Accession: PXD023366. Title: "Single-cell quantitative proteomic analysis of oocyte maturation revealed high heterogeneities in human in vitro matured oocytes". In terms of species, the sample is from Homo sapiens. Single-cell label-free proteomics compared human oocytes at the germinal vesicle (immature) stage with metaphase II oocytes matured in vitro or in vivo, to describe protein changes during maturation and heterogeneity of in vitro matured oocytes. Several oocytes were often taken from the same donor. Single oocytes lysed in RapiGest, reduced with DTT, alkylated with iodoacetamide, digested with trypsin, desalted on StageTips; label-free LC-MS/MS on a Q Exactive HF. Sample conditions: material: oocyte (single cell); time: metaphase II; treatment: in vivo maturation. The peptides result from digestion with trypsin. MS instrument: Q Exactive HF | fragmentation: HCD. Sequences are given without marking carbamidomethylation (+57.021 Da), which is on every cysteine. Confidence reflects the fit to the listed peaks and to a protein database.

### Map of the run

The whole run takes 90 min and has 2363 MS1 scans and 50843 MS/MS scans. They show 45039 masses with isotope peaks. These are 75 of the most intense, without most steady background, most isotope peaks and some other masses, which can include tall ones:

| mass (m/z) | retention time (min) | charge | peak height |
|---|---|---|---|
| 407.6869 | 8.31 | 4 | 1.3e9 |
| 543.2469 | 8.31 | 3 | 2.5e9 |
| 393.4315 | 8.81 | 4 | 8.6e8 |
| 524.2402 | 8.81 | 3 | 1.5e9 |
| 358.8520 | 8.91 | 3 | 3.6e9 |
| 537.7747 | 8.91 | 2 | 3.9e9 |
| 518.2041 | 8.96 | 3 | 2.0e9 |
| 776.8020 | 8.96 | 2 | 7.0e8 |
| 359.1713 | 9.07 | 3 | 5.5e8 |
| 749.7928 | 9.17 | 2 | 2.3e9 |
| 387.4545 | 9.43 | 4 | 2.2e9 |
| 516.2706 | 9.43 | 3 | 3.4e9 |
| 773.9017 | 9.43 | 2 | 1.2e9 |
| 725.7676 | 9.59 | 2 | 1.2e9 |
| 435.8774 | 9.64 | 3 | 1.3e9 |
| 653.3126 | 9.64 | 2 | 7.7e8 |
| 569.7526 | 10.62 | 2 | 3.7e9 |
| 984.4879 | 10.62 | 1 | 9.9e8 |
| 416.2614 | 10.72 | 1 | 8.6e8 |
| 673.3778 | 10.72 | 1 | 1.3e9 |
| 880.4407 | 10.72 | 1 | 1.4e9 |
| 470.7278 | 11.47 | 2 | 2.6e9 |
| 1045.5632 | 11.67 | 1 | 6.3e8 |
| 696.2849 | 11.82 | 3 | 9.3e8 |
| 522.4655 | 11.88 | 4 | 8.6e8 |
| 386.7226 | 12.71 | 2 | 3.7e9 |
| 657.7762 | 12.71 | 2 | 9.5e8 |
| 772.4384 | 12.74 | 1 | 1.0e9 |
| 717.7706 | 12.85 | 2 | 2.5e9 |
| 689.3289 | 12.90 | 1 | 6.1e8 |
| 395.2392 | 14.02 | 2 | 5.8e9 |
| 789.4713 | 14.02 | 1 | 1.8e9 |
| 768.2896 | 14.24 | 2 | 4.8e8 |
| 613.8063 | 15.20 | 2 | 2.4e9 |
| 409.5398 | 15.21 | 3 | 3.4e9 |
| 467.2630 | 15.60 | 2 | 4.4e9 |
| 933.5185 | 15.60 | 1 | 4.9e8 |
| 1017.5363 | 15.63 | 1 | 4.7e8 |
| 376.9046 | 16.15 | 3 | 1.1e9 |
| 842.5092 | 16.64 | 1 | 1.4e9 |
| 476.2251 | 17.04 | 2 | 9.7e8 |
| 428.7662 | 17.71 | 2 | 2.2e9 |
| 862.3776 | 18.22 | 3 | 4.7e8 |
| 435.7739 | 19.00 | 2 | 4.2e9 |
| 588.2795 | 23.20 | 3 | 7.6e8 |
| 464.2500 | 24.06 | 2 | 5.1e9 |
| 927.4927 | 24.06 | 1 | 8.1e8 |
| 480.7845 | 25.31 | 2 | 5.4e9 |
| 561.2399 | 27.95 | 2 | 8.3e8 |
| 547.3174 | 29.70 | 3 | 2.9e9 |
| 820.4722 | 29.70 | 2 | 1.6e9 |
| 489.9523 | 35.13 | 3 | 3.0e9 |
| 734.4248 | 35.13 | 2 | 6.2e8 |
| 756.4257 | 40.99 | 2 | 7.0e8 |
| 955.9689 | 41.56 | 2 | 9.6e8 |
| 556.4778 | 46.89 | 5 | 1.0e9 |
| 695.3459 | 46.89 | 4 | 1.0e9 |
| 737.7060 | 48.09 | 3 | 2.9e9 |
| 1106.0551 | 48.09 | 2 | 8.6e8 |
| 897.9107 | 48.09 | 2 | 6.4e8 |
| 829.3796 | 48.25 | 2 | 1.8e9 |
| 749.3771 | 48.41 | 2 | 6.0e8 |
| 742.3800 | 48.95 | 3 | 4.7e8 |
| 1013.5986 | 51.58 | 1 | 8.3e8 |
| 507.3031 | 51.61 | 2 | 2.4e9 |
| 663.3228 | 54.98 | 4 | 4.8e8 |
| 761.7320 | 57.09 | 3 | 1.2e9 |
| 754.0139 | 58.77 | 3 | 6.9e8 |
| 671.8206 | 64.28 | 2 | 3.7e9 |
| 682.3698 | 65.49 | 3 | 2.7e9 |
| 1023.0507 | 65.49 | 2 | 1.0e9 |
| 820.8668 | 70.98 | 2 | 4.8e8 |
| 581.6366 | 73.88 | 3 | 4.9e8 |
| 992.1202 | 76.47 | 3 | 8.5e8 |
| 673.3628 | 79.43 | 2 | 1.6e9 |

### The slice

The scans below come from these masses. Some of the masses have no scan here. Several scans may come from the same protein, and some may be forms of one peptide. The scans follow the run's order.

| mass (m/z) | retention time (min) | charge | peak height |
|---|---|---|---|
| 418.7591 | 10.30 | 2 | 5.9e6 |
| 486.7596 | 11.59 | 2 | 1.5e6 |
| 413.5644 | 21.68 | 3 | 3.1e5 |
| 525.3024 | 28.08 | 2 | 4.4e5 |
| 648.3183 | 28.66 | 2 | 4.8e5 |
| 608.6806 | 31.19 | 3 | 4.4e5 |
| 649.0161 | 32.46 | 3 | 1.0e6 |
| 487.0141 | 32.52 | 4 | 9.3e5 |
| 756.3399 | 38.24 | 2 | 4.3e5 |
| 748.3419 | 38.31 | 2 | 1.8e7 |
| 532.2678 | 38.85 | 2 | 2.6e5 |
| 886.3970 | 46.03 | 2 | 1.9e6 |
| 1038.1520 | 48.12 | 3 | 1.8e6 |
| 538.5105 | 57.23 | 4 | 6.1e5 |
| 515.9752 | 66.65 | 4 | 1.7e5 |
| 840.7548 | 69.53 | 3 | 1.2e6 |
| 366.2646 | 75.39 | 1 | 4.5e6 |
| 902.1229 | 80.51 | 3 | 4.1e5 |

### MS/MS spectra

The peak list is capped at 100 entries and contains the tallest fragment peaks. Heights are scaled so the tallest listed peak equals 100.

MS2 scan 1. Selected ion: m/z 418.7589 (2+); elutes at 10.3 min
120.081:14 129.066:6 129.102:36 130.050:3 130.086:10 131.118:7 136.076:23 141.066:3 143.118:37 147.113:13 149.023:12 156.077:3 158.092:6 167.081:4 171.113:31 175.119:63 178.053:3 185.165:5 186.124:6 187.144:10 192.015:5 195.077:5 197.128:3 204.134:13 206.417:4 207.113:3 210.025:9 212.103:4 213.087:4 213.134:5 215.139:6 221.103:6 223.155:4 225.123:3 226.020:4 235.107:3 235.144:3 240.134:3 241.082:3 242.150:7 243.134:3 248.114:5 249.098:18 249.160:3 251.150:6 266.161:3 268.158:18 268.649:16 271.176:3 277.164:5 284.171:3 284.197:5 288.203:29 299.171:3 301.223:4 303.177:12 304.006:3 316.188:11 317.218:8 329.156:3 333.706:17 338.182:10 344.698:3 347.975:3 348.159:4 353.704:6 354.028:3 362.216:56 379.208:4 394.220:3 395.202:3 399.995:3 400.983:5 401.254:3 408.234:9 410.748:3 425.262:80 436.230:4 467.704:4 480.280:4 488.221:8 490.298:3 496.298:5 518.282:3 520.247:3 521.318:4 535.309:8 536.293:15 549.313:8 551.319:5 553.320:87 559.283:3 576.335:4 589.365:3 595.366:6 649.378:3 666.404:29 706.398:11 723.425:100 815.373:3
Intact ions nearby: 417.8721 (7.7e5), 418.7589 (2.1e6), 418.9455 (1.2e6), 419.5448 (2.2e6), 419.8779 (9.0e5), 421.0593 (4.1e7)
Putative peptide: LGLQHLR [confident, 99%]
Protein: ADP-ribosylation factor 5 (ARF5, P84085)
Fragment annotation:
  143.118 a2
  158.092 y1-NH3
  171.113 b2
  175.119 y1
  223.155 int HL-CO
  242.150 int LQ
  251.150 int HL
  268.649 y4-NH3 2+
  271.176 y2-NH3
  277.164 y4 2+
  284.197 b3
  288.203 y2
  299.171 int GLQ
  333.706 y5 2+
  353.704 y6-NH3 2+
  362.216 y6 2+
  379.208 int LQH
  408.234 y3-NH3
  425.262 y3
  436.230 int GLQH
  521.318 a5
  535.309 y4-H2O
  536.293 y4-NH3
  549.313 b5
  553.320 y4
  649.378 y5-NH3
  666.404 y5
  706.398 y6-NH3
  723.425 y6

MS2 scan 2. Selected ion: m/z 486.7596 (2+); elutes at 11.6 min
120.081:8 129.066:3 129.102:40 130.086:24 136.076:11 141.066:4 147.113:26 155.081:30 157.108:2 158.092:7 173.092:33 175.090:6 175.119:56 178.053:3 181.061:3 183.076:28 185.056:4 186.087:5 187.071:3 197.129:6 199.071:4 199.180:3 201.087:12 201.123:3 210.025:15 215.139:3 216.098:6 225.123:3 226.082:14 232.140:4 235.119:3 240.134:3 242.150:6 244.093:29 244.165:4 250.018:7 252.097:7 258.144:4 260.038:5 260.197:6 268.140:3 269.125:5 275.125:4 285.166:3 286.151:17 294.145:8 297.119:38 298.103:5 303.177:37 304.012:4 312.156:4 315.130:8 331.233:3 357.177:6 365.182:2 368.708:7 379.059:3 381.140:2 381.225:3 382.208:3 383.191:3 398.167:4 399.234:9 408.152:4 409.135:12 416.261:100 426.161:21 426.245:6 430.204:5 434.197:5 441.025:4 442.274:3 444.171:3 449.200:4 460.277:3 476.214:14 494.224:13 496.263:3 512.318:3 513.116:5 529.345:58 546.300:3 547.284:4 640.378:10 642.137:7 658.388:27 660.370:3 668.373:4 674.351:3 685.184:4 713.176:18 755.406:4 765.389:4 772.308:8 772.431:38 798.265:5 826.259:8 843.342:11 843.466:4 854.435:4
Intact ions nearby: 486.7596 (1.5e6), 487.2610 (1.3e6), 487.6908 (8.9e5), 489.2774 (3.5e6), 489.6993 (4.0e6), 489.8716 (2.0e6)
Putative peptide: EANEILQR [confident, 99%]
Protein: Inosine-5'-monophosphate dehydrogenase 2 (IMPDH2, P12268) (or a close relative)
Fragment annotation:
  157.108 y1-H2O
  158.092 y1-NH3
  173.092 a2
  175.119 y1
  183.076 b2-H2O
  186.087 int AN
  201.087 b2
  216.098 int NE-CO
  226.082 int NE-H2O
  242.150 int LQ
  244.093 int NE
  285.166 y2-H2O
  286.151 y2-NH3
  297.119 b3-H2O
  298.103 b3-NH3
  303.177 y2
  315.130 b3
  357.177 int NEI
  399.234 y3-NH3
  416.261 y3
  426.161 b4-H2O
  444.171 b4
  512.318 y4-NH3
  529.345 y4
  640.378 y5-H2O
  658.388 y5
  755.406 y6-NH3
  772.431 y6
  843.466 y7

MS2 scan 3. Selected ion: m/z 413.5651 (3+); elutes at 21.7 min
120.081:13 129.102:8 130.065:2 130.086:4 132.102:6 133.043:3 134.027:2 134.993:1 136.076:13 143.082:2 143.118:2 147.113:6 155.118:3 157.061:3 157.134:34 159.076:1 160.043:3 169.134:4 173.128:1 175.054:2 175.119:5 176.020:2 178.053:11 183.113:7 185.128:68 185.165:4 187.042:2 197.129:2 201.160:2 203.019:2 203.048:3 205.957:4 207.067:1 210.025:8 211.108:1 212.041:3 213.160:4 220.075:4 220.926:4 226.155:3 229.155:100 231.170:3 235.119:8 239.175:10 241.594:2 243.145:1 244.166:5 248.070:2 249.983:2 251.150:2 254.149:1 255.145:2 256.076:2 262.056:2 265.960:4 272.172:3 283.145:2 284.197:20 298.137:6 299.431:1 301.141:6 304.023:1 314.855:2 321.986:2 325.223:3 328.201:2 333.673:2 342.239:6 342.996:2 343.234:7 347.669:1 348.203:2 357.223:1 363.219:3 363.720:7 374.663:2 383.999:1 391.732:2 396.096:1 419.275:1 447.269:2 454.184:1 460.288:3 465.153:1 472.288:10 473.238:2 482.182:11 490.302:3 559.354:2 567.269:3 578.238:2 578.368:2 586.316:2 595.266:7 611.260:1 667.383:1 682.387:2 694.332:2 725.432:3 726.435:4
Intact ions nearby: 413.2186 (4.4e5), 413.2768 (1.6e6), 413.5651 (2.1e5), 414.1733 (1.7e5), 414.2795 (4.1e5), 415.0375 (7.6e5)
Putative peptide: NKTELYFPVK [fairly confident, 95%]
Protein: Histone H2B.N (H2BN1, P0DW85)
Fragment annotation:
  120.081 imm F
  129.102 y1-H2O
  130.086 y1-NH3
  136.076 imm Y
  147.113 y1
  229.155 y2-NH3
  243.145 b2
  325.223 y3-H2O
  343.234 y3
  472.288 y4-H2O
  473.238 b4
  490.302 y4
  586.316 b5

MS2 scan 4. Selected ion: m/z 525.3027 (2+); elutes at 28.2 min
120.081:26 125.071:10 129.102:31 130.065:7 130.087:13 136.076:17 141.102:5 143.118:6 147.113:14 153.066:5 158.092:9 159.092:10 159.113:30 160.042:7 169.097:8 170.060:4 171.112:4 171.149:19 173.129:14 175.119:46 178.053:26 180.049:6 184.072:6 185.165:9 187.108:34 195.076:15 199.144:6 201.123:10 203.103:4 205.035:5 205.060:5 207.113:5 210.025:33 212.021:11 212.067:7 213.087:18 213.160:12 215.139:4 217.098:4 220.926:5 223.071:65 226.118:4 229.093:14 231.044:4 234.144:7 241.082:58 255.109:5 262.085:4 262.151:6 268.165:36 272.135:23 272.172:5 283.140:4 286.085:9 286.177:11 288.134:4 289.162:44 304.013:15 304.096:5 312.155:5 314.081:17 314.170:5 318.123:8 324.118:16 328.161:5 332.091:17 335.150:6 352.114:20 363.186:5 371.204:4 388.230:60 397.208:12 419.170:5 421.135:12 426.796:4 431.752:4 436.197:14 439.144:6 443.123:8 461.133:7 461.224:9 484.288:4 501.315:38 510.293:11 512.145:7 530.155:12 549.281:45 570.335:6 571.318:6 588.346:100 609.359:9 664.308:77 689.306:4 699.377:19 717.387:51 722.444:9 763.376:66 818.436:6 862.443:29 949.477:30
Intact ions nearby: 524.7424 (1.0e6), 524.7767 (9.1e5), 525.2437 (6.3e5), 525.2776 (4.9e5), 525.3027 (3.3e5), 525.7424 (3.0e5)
Putative peptide: NNVLVLYSK [fairly confident, 90%]
Protein: Protein disulfide-isomerase A5 (PDIA5, Q14554)
Fragment annotation:
  129.102 y1-H2O
  130.087 y1-NH3
  136.076 imm Y
  147.113 y1
  212.067 b2-NH3
  229.093 b2
  234.144 y2
  328.161 b3
  397.208 y3
  510.293 y4
  609.359 y5
  722.444 y6

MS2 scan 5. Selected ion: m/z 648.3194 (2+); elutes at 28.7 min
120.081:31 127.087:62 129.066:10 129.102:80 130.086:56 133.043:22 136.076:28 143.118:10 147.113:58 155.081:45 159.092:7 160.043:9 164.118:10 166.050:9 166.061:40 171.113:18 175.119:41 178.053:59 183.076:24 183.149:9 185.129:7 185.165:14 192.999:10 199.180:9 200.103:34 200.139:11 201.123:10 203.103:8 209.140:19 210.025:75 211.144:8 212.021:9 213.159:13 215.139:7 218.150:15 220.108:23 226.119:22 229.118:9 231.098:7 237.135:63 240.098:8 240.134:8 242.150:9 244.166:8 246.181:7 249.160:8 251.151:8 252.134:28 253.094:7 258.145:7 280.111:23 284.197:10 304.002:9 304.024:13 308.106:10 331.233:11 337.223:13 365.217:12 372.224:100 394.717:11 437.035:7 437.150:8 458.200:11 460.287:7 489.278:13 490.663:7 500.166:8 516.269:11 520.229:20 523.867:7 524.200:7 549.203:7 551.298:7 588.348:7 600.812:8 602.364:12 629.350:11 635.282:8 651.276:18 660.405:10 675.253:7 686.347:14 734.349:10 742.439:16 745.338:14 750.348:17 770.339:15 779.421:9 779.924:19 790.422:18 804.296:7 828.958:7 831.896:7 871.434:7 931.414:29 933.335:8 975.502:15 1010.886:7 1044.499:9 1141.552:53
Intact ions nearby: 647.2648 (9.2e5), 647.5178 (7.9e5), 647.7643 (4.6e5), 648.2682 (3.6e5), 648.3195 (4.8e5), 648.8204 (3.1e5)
Putative peptide: GPPLWEEDPGAK [confident, 99%]
Protein: Protein disulfide-isomerase A5 (PDIA5, Q14554)
Fragment annotation:
  127.087 a2
  129.102 y1-H2O
  130.086 y1-NH3
  147.113 y1
  155.081 b2
  159.092 imm W
  200.139 y2-H2O
  201.123 y2-NH3
  218.150 y2
  226.119 int PGA
  252.134 b3
  258.145 y3-NH3
  337.223 a4
  365.217 b4
  372.224 y4
  551.298 b5
  745.338 y7
  770.339 int PLWEED
  931.414 y8
  1044.499 y9
  1141.552 y10

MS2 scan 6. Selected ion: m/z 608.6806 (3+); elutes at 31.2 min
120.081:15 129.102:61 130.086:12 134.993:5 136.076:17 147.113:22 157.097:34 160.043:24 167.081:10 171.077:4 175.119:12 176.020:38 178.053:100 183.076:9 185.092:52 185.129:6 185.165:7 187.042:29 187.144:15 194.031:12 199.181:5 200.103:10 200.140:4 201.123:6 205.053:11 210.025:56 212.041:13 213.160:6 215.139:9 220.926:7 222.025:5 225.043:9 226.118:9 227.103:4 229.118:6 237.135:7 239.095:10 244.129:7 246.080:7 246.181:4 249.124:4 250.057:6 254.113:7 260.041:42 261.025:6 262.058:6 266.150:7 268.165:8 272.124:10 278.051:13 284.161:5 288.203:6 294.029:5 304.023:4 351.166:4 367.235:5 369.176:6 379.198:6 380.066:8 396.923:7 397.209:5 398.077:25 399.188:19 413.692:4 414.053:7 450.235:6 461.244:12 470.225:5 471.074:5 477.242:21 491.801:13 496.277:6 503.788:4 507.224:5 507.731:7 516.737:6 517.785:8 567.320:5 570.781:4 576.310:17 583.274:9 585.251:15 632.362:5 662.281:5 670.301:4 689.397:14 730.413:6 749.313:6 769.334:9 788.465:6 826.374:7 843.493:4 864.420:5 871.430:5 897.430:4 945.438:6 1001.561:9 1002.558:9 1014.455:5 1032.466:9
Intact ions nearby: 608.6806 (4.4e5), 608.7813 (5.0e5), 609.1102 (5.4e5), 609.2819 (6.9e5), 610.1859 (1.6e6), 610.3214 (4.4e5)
Putative peptide: no confident match

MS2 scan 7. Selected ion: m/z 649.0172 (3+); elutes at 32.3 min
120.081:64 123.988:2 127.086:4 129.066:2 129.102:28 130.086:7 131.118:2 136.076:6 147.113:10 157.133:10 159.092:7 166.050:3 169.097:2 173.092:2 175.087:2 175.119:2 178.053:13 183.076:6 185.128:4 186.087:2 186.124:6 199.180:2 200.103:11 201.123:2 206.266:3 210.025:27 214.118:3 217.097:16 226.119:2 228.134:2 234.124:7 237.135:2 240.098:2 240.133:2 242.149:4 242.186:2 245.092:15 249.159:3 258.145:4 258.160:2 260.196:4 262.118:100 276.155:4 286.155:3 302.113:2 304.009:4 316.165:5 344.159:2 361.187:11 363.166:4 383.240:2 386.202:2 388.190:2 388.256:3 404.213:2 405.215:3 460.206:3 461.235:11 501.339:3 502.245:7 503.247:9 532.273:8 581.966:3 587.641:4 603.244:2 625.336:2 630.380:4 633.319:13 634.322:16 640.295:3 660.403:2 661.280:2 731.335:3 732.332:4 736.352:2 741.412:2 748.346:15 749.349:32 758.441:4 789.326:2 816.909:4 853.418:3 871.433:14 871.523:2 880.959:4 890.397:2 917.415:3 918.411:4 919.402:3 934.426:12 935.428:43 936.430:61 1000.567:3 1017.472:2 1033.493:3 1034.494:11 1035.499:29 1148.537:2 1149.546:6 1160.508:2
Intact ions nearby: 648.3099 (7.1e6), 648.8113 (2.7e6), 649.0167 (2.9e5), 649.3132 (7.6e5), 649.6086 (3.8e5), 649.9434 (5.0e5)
Putative peptide: ALKDEEKMELQEIQLK [fairly confident, 90%]
Protein: Isoform 2 of Tropomyosin alpha-3 chain (TPM3, P06753-2) (or a close relative)
Fragment annotation:
  129.102 y1-H2O
  130.086 y1-NH3
  147.113 y1
  157.133 a2
  185.128 b2
  242.186 y2-H2O
  260.196 y2
  388.256 y3
  501.339 y4
  587.641 y14 3+
  625.336 y15 3+
  630.380 y5
  741.412 y6-NH3
  758.441 y6
  816.909 y13 2+
  871.523 y7
  880.959 y14 2+
  1000.567 y8

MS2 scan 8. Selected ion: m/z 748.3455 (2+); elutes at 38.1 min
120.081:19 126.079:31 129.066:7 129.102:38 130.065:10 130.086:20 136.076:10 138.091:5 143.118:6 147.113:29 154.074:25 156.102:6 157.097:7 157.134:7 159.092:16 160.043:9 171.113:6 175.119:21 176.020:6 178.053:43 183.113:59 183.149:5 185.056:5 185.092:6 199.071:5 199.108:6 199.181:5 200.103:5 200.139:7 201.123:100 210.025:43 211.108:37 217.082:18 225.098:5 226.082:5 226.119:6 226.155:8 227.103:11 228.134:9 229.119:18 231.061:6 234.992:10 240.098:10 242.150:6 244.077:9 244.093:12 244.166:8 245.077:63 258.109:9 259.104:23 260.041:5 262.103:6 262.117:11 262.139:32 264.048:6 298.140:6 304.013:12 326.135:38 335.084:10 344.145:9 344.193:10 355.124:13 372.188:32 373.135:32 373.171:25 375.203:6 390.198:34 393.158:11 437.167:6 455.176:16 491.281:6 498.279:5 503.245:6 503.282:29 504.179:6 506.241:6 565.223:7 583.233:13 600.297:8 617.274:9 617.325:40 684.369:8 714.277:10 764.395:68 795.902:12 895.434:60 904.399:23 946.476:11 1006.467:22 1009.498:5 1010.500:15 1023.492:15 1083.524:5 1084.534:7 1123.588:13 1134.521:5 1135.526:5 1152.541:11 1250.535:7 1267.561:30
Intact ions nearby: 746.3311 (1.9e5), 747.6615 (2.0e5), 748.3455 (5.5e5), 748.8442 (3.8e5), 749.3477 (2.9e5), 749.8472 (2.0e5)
Putative peptide: EVDEQMFNIQDK [confident, 99%]
Protein: Tubulin beta-8 chain (TUBB8, Q3ZCM7) (or a close relative)
Fragment annotation:
  120.081 imm F
  129.102 y1-H2O
  130.086 y1-NH3
  147.113 y1
  200.139 int NI-CO
  201.123 a2
  211.108 b2-H2O
  217.082 int DE-CO
  228.134 int NI
  229.119 b2
  240.098 int EQ-H2O
  242.150 int IQ
  244.093 int QD
  245.077 int DE
  258.109 int EQ
  262.117 int FN
  262.139 y2
  326.135 b3-H2O
  344.145 b3
  355.124 int DEQ-H2O
  372.188 y3-H2O
  373.135 int DEQ
  373.171 y3-NH3
  375.203 int FNI
  390.198 y3
  393.158 int MFN
  455.176 b4-H2O
  503.245 y8-H2O 2+
  503.282 y4
  504.179 int DEQM
  506.241 int MFNI
  583.233 b5-H2O
  600.297 y5-NH3
  617.325 y5
  714.277 b6-H2O
  764.395 y6
  895.434 y7
  1006.467 y8-NH3
  1023.492 y8
  1134.521 y9-H2O
  1135.526 y9-H2O isotope
  1152.541 y9
  1250.535 y10-NH3
  1267.561 y10

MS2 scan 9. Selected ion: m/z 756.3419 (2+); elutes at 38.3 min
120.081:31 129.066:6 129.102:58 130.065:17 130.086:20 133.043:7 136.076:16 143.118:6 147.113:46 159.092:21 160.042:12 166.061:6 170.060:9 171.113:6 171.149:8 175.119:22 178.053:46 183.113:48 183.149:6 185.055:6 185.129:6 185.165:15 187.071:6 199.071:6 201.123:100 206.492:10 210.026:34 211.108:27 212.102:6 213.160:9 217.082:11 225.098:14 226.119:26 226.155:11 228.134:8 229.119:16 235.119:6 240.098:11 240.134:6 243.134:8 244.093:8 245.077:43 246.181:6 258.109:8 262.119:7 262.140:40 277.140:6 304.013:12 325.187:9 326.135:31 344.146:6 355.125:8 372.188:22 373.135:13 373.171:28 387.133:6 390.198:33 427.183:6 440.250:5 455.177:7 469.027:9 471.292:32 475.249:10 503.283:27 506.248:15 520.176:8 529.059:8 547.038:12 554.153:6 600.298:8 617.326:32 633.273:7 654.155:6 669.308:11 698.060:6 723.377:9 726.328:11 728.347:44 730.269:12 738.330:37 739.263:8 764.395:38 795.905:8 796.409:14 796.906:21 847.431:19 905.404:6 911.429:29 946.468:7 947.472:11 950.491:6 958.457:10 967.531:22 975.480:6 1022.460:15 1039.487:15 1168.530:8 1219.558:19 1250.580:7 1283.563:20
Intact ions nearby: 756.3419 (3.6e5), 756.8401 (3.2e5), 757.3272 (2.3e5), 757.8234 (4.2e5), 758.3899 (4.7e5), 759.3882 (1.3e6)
Against scan 8, this peptide measures about 15.99 Da heavier. The peaks in common include scan 8's b2, b3, y1, y2, y3, y4, y5 and y6. Moved by the same mass: that scan's y7 to 911.429, y8 to 1039.487, y9 to 1168.530, y10 to 1283.563.
Putative peptide: EVDEQM[Oxidation]FNIQDK [confident, 99%]
Protein: Tubulin beta-8 chain (TUBB8, Q3ZCM7) (or a close relative)
Fragment annotation:
  120.081 imm F
  129.102 y1-H2O
  130.086 y1-NH3
  147.113 y1
  201.123 a2
  211.108 b2-H2O
  229.119 b2
  262.140 y2
  326.135 b3-H2O
  344.146 b3
  355.125 int DEQ-H2O
  372.188 y3-H2O
  373.135 int DEQ
  373.171 y3-NH3
  390.198 y3
  455.177 b4-H2O
  503.283 y4
  600.298 y5-NH3
  617.326 y5
  633.273 y10-H2O 2+
  730.269 b6-H2O
  764.395 y6
  847.431 y7-CH4SO
  911.429 y7
  1022.460 y8-NH3
  1039.487 y8
  1168.530 y9
  1219.558 y10-CH4SO
  1283.563 y10

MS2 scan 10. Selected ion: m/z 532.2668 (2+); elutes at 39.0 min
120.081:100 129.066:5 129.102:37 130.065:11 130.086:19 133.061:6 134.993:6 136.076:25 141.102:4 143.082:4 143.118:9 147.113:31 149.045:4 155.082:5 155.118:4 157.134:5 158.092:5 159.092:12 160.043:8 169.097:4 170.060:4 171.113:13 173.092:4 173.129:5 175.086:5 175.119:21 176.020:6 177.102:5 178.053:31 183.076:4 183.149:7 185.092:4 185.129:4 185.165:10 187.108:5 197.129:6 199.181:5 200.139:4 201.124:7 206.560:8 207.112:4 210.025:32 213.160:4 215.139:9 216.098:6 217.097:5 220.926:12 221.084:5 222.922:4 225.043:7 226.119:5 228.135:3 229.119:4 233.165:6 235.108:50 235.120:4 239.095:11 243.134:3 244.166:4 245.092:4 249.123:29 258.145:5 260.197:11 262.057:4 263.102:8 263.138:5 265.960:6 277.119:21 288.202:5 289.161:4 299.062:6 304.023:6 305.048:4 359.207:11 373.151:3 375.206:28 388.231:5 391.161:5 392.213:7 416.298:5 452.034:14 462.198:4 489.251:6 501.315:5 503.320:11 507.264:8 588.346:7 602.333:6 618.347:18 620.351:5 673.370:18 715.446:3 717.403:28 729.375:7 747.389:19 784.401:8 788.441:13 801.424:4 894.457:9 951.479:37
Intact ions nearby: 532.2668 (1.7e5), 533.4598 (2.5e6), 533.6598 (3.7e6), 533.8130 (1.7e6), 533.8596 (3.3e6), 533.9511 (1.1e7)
Putative peptide: DFQALNPMK [confident, 99%]
Protein: Maleylacetoacetate isomerase (GSTZ1, O43708)
Fragment annotation:
  120.081 imm F
  129.102 y1-H2O
  130.086 y1-NH3
  147.113 y1
  235.108 a2
  245.092 b2-H2O
  263.102 b2
  373.151 b3-H2O
  375.206 y3
  391.161 b3
  462.198 b4
  489.251 y4
  602.333 y5
  673.370 y6
  784.401 y7-NH3
  801.424 y7
Likely interfering peptide: LGFEDGSVLK, 2+, precursor 532.79. Ions: b2 171.113, y2 260.197, y5 503.320, y6 618.347, y7 747.389, y8 894.457, y9 951.479

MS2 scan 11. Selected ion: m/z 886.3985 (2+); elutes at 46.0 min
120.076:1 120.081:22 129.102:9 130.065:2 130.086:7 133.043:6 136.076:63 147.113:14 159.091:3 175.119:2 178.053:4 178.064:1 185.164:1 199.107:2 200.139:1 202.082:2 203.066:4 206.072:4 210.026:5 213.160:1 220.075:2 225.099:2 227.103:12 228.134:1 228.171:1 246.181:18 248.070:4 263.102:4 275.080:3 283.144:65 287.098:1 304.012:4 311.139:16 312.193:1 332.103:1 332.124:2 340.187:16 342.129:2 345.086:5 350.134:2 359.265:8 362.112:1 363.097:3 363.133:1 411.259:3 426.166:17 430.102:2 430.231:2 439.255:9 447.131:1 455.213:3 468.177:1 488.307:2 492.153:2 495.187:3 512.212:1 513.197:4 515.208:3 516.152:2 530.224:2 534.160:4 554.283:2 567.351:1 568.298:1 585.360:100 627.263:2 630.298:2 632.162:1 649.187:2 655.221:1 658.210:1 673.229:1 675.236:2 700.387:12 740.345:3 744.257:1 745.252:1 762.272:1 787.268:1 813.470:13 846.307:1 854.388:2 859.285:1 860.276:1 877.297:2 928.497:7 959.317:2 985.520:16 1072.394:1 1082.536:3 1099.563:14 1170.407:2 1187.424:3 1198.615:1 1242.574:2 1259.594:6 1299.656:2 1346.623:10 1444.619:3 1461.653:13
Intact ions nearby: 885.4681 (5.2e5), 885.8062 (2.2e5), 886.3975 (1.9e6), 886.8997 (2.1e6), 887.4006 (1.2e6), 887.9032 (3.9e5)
Putative peptide: YFDSCNGDLDPEIVK [confident, 99%]
Protein: Cyclin-dependent kinase 5 (CDK5, Q00535)
Fragment annotation:
  120.081 imm F
  129.102 y1-H2O
  130.086 y1-NH3
  133.043 imm C(cam)
  136.076 imm Y
  147.113 y1
  185.164 int IV-CO
  199.107 int PE-CO
  203.066 int DS
  213.160 int IV
  220.075 int SC-CO
  227.103 int PE
  228.171 y2-H2O
  246.181 y2
  248.070 int SC
  263.102 int FD
  275.080 int CN
  283.144 a2
  287.098 int NGD
  311.139 b2
  332.103 int CNG
  332.124 int FDS-H2O
  340.187 int PEI
  342.129 int DPE
  345.086 int DSC-H2O
  350.134 int FDS
  359.265 y3
  362.112 int SCN
  363.097 int DSC
  426.166 b3
  439.255 int PEIV
  447.131 int CNGD
  455.213 int LDPE
  488.307 y4
  495.187 b4-H2O
  513.197 b4
  567.351 y5-H2O
  585.360 y5
  630.298 y11 2+
  655.221 b5-H2O
  673.229 b5
  700.387 y6
  787.268 b6
  813.470 y7
  928.497 y8
  959.317 b8
  985.520 y9
  1072.394 b9
  1082.536 y10-NH3
  1099.563 y10
  1170.407 b10-NH3
  1187.424 b10
  1242.574 y11-NH3
  1259.594 y11
  1346.623 y12
  1444.619 y13-NH3
  1461.653 y13

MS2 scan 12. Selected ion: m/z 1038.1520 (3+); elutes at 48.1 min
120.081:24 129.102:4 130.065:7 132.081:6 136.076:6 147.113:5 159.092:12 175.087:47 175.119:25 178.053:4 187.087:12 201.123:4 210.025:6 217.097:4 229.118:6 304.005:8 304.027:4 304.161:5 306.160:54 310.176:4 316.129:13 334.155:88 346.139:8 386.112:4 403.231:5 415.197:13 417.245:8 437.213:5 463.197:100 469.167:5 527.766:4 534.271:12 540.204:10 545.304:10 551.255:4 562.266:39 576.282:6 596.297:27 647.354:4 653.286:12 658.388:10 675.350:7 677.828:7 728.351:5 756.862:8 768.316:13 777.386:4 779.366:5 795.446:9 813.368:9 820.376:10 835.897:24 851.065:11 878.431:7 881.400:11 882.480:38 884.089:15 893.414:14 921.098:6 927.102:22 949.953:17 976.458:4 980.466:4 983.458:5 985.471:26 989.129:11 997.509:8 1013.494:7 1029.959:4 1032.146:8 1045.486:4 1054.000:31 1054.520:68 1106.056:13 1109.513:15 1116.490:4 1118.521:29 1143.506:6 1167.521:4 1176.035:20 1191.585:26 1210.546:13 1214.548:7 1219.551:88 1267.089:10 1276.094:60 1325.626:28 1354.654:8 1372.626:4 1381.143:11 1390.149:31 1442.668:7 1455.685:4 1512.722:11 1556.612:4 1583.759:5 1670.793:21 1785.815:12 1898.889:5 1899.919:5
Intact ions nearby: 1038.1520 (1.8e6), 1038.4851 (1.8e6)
Putative peptide: FWEVISDEHAIDSAGTYHGDSHLQLER [confident, 99%]
Protein: Tubulin beta-8 chain (TUBB8, Q3ZCM7) (or a close relative)
Fragment annotation:
  120.081 imm F
  136.076 imm Y
  159.092 imm W
  175.119 y1
  201.123 int IS
  229.118 int EV
  304.161 y2
  306.160 a2
  316.129 int WE
  334.155 b2
  415.197 int WEV
  417.245 y3
  437.213 int HAID
  463.197 b3
  469.167 int SDEH
  527.766 y9 2+
  534.271 a4
  545.304 y4
  562.266 b4
  596.297 y10 2+
  647.354 a5
  658.388 y5
  675.350 b5
  677.828 y11 2+
  728.351 y12 2+
  756.862 y13 2+
  795.446 y6
  820.376 b15-H2O 2+
  835.897 y15 2+
  882.480 y7
  884.089 y24 3+
  893.414 y16 2+
  927.102 y25 3+
  949.953 y17 2+
  976.458 y18-H2O 2+
  985.471 y18 2+
  989.129 y26 3+
  997.509 y8
  1029.959 b18 2+
  1032.146 parent-H2O 3+
  1045.486 y19-NH3 2+
  1054.000 y19 2+
  1054.520 y9
  1109.513 y20-H2O 2+
  1118.521 y20 2+
  1143.506 b9
  1167.521 y21-NH3 2+
  1176.035 y21 2+
  1191.585 y10
  1210.546 y22-H2O 2+
  1214.548 b10
  1219.551 y22 2+
  1267.089 y23-H2O 2+
  1276.094 y23 2+
  1325.626 y24 2+
  1354.654 y11
  1381.143 y25-H2O 2+
  1390.149 y25 2+
  1442.668 b12
  1455.685 y12
  1512.722 y13
  1583.759 y14
  1670.793 y15
  1785.815 y16
  1898.889 y17

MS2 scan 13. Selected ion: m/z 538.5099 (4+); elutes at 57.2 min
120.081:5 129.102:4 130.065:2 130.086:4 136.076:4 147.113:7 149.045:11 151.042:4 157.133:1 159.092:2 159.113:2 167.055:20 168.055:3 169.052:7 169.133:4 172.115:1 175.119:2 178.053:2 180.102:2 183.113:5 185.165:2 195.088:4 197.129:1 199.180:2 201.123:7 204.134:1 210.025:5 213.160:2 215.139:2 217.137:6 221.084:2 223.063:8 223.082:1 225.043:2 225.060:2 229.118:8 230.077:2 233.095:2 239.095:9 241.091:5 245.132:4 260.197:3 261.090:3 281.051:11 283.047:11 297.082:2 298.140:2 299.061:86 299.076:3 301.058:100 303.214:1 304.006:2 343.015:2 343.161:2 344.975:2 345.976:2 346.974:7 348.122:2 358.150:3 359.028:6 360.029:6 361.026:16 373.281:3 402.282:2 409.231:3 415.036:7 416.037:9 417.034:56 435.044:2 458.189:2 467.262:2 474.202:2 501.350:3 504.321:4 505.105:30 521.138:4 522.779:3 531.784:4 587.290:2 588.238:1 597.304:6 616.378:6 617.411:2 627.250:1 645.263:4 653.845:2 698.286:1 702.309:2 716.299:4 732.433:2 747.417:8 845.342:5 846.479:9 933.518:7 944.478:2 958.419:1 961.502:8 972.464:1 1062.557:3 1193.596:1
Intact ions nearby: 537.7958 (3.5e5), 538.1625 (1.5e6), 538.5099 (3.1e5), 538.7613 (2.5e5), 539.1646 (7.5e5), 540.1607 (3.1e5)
Putative peptide: GHYTEGAELMESVMDVVRK [fairly confident, 90%]
Protein: Tubulin beta-8 chain (TUBB8, Q3ZCM7)
Fragment annotation:
  129.102 y1-H2O
  130.086 y1-NH3
  136.076 imm Y
  147.113 y1
  195.088 b2
  303.214 y2
  358.150 b3
  402.282 y3
  467.262 y8 2+
  501.350 y4
  522.779 y9-H2O 2+
  531.784 y9 2+
  588.238 b5
  597.304 y10 2+
  616.378 y5
  627.250 b6-H2O
  645.263 b6
  653.845 y11 2+
  698.286 b7-H2O
  716.299 b7
  747.417 y6
  845.342 b8
  846.479 y7
  933.518 y8
  958.419 b9
  1062.557 y9
  1193.596 y10

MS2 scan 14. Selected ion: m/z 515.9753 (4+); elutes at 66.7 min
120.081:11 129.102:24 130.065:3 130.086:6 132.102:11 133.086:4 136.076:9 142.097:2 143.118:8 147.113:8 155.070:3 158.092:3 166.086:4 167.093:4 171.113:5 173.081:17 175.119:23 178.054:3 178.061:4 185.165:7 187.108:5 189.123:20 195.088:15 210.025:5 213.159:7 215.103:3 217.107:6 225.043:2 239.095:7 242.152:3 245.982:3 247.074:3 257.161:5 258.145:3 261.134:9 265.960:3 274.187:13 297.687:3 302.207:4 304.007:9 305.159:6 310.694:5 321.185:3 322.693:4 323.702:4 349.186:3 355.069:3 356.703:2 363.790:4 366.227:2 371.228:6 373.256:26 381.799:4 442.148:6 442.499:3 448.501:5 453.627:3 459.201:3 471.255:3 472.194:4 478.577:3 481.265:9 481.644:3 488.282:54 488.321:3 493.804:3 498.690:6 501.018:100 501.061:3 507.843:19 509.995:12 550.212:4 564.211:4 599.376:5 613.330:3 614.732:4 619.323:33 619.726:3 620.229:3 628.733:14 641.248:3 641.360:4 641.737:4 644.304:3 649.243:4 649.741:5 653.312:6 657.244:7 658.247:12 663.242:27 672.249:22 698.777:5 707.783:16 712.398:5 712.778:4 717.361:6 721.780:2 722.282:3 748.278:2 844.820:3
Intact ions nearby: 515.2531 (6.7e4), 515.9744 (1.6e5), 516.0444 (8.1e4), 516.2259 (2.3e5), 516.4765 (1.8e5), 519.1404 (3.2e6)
Putative peptide: GHYTEGAELMESVMDVVR + a calcium ion in place of two protons (+37.947 Da) (site open) [fairly confident, 90%]
Protein: Tubulin beta-8 chain (TUBB8, Q3ZCM7)
Fragment annotation:
  136.076 imm Y
  158.092 y1-NH3
  167.093 a2
  175.119 y1
  195.088 b2
  257.161 y2-NH3
  274.187 y2
  373.256 y3
  442.148 b8 2+
  459.201 b4
  471.255 y4-NH3
  488.282 y4
  498.690 b9 2+
  564.211 b10 2+
  619.323 y5
  619.726 b11-H2O 2+
  620.229 b11-H2O 2+ isotope
  628.733 b11 2+
  663.242 b12-H2O 2+
  672.249 b12 2+
  712.778 b13-H2O 2+
  721.780 b13 2+
  722.282 b13 2+ isotope
  844.820 b15 2+

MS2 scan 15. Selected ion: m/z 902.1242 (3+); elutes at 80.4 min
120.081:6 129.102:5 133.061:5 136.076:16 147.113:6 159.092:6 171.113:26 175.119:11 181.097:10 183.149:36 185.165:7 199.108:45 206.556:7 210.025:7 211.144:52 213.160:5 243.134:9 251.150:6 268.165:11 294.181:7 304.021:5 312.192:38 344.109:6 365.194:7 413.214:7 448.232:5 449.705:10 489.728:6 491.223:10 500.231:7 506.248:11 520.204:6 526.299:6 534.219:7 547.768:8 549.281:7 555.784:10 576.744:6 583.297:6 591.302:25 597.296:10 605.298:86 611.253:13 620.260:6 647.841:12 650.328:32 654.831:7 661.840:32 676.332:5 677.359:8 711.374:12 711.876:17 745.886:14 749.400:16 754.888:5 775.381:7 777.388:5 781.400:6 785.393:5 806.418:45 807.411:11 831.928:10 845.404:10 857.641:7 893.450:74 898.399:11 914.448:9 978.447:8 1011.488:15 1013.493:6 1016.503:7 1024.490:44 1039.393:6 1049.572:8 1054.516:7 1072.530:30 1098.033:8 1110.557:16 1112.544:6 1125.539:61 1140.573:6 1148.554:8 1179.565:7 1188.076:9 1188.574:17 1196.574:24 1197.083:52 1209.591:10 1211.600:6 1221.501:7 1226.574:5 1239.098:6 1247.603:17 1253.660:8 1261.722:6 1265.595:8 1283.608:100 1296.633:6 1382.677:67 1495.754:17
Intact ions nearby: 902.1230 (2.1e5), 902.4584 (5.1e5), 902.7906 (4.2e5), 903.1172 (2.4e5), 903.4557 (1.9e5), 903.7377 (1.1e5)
Putative peptide: LPTPTYGDLNHLVSATMSGVTTCLR [confident, 99%]
Protein: Tubulin beta-8 chain (TUBB8, Q3ZCM7) (or a close relative)
Fragment annotation:
  136.076 imm Y
  171.113 int PT-CO
  175.119 y1
  181.097 int PT-H2O
  183.149 a2
  185.165 int LV-CO
  199.108 int PT
  211.144 b2
  213.160 int LV
  251.150 int HL
  294.181 b3-H2O
  312.192 b3
  365.194 int LNH
  448.232 y3
  534.219 int PTYGD
  549.281 y4
  605.298 b11 2+
  650.328 y5
  661.840 b12 2+
  711.374 b13 2+
  711.876 b13 2+ isotope
  745.886 b14-H2O 2+
  749.400 y6
  754.888 b14 2+
  781.400 b15-H2O 2+
  806.418 y7
  831.928 b16-H2O 2+
  845.404 b8
  893.450 y8
  1016.503 y19 2+
  1024.490 y9
  1054.516 b10-H2O
  1072.530 b10
  1098.033 y20 2+
  1125.539 y10
  1148.554 y21 2+
  1188.076 y22-H2O 2+
  1188.574 y22-NH3 2+
  1196.574 y11
  1197.083 y22 2+
  1209.591 b11
  1239.098 y23-NH3 2+
  1247.603 y23 2+
  1283.608 y12
  1382.677 y13
  1495.754 y14

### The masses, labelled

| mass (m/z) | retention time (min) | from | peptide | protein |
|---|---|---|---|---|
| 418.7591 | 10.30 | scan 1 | LGLQHLR | ARF5 |
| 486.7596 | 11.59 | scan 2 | EANEILQR | IMPDH2 (or a close relative) |
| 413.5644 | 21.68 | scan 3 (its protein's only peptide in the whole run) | NKTELYFPVK | H2BN1 (rests on one peptide) |
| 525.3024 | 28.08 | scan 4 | NNVLVLYSK | PDIA5 |
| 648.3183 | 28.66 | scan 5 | GPPLWEEDPGAK | PDIA5 |
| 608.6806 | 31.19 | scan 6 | not assigned | - |
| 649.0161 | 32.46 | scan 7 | ALKDEEKMELQEIQLK | TPM3 (or a close relative) |
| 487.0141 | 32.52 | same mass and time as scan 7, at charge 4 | ALKDEEKMELQEIQLK | TPM3 (or a close relative) |
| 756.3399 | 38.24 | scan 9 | EVDEQM[Oxidation]FNIQDK | TUBB8 (or a close relative) |
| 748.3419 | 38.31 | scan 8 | EVDEQMFNIQDK | TUBB8 (or a close relative) |
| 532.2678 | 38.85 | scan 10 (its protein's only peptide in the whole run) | DFQALNPMK | GSTZ1 (rests on one peptide) |
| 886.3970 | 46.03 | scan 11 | YFDSCNGDLDPEIVK | CDK5 |
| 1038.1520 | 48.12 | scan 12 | FWEVISDEHAIDSAGTYHGDSHLQLER | TUBB8 (or a close relative) |
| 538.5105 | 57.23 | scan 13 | GHYTEGAELMESVMDVVRK | TUBB8 |
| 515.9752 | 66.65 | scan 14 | GHYTEGAELMESVMDVVR, carrying a calcium ion in place of two protons (+37.947 Da) at an undetermined site | TUBB8 |
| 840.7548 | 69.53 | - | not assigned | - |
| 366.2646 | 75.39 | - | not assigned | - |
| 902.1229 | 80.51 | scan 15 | LPTPTYGDLNHLVSATMSGVTTCLR | TUBB8 (or a close relative) |

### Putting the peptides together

- Scans 4 and 5: 2 peptides of Protein disulfide-isomerase A5 (PDIA5, Q14554). These scans cover residues 47-55 and 140-151 of its 519 residues.
- Scans 8, 9, 12, 13, 14 and 15: 5 peptides of Tubulin beta-8 chain (TUBB8, Q3ZCM7). These scans cover residues 20-46, 104-122, 217-241 and 325-336 of its 444 residues. 3 of the peptides could also come from a close relative.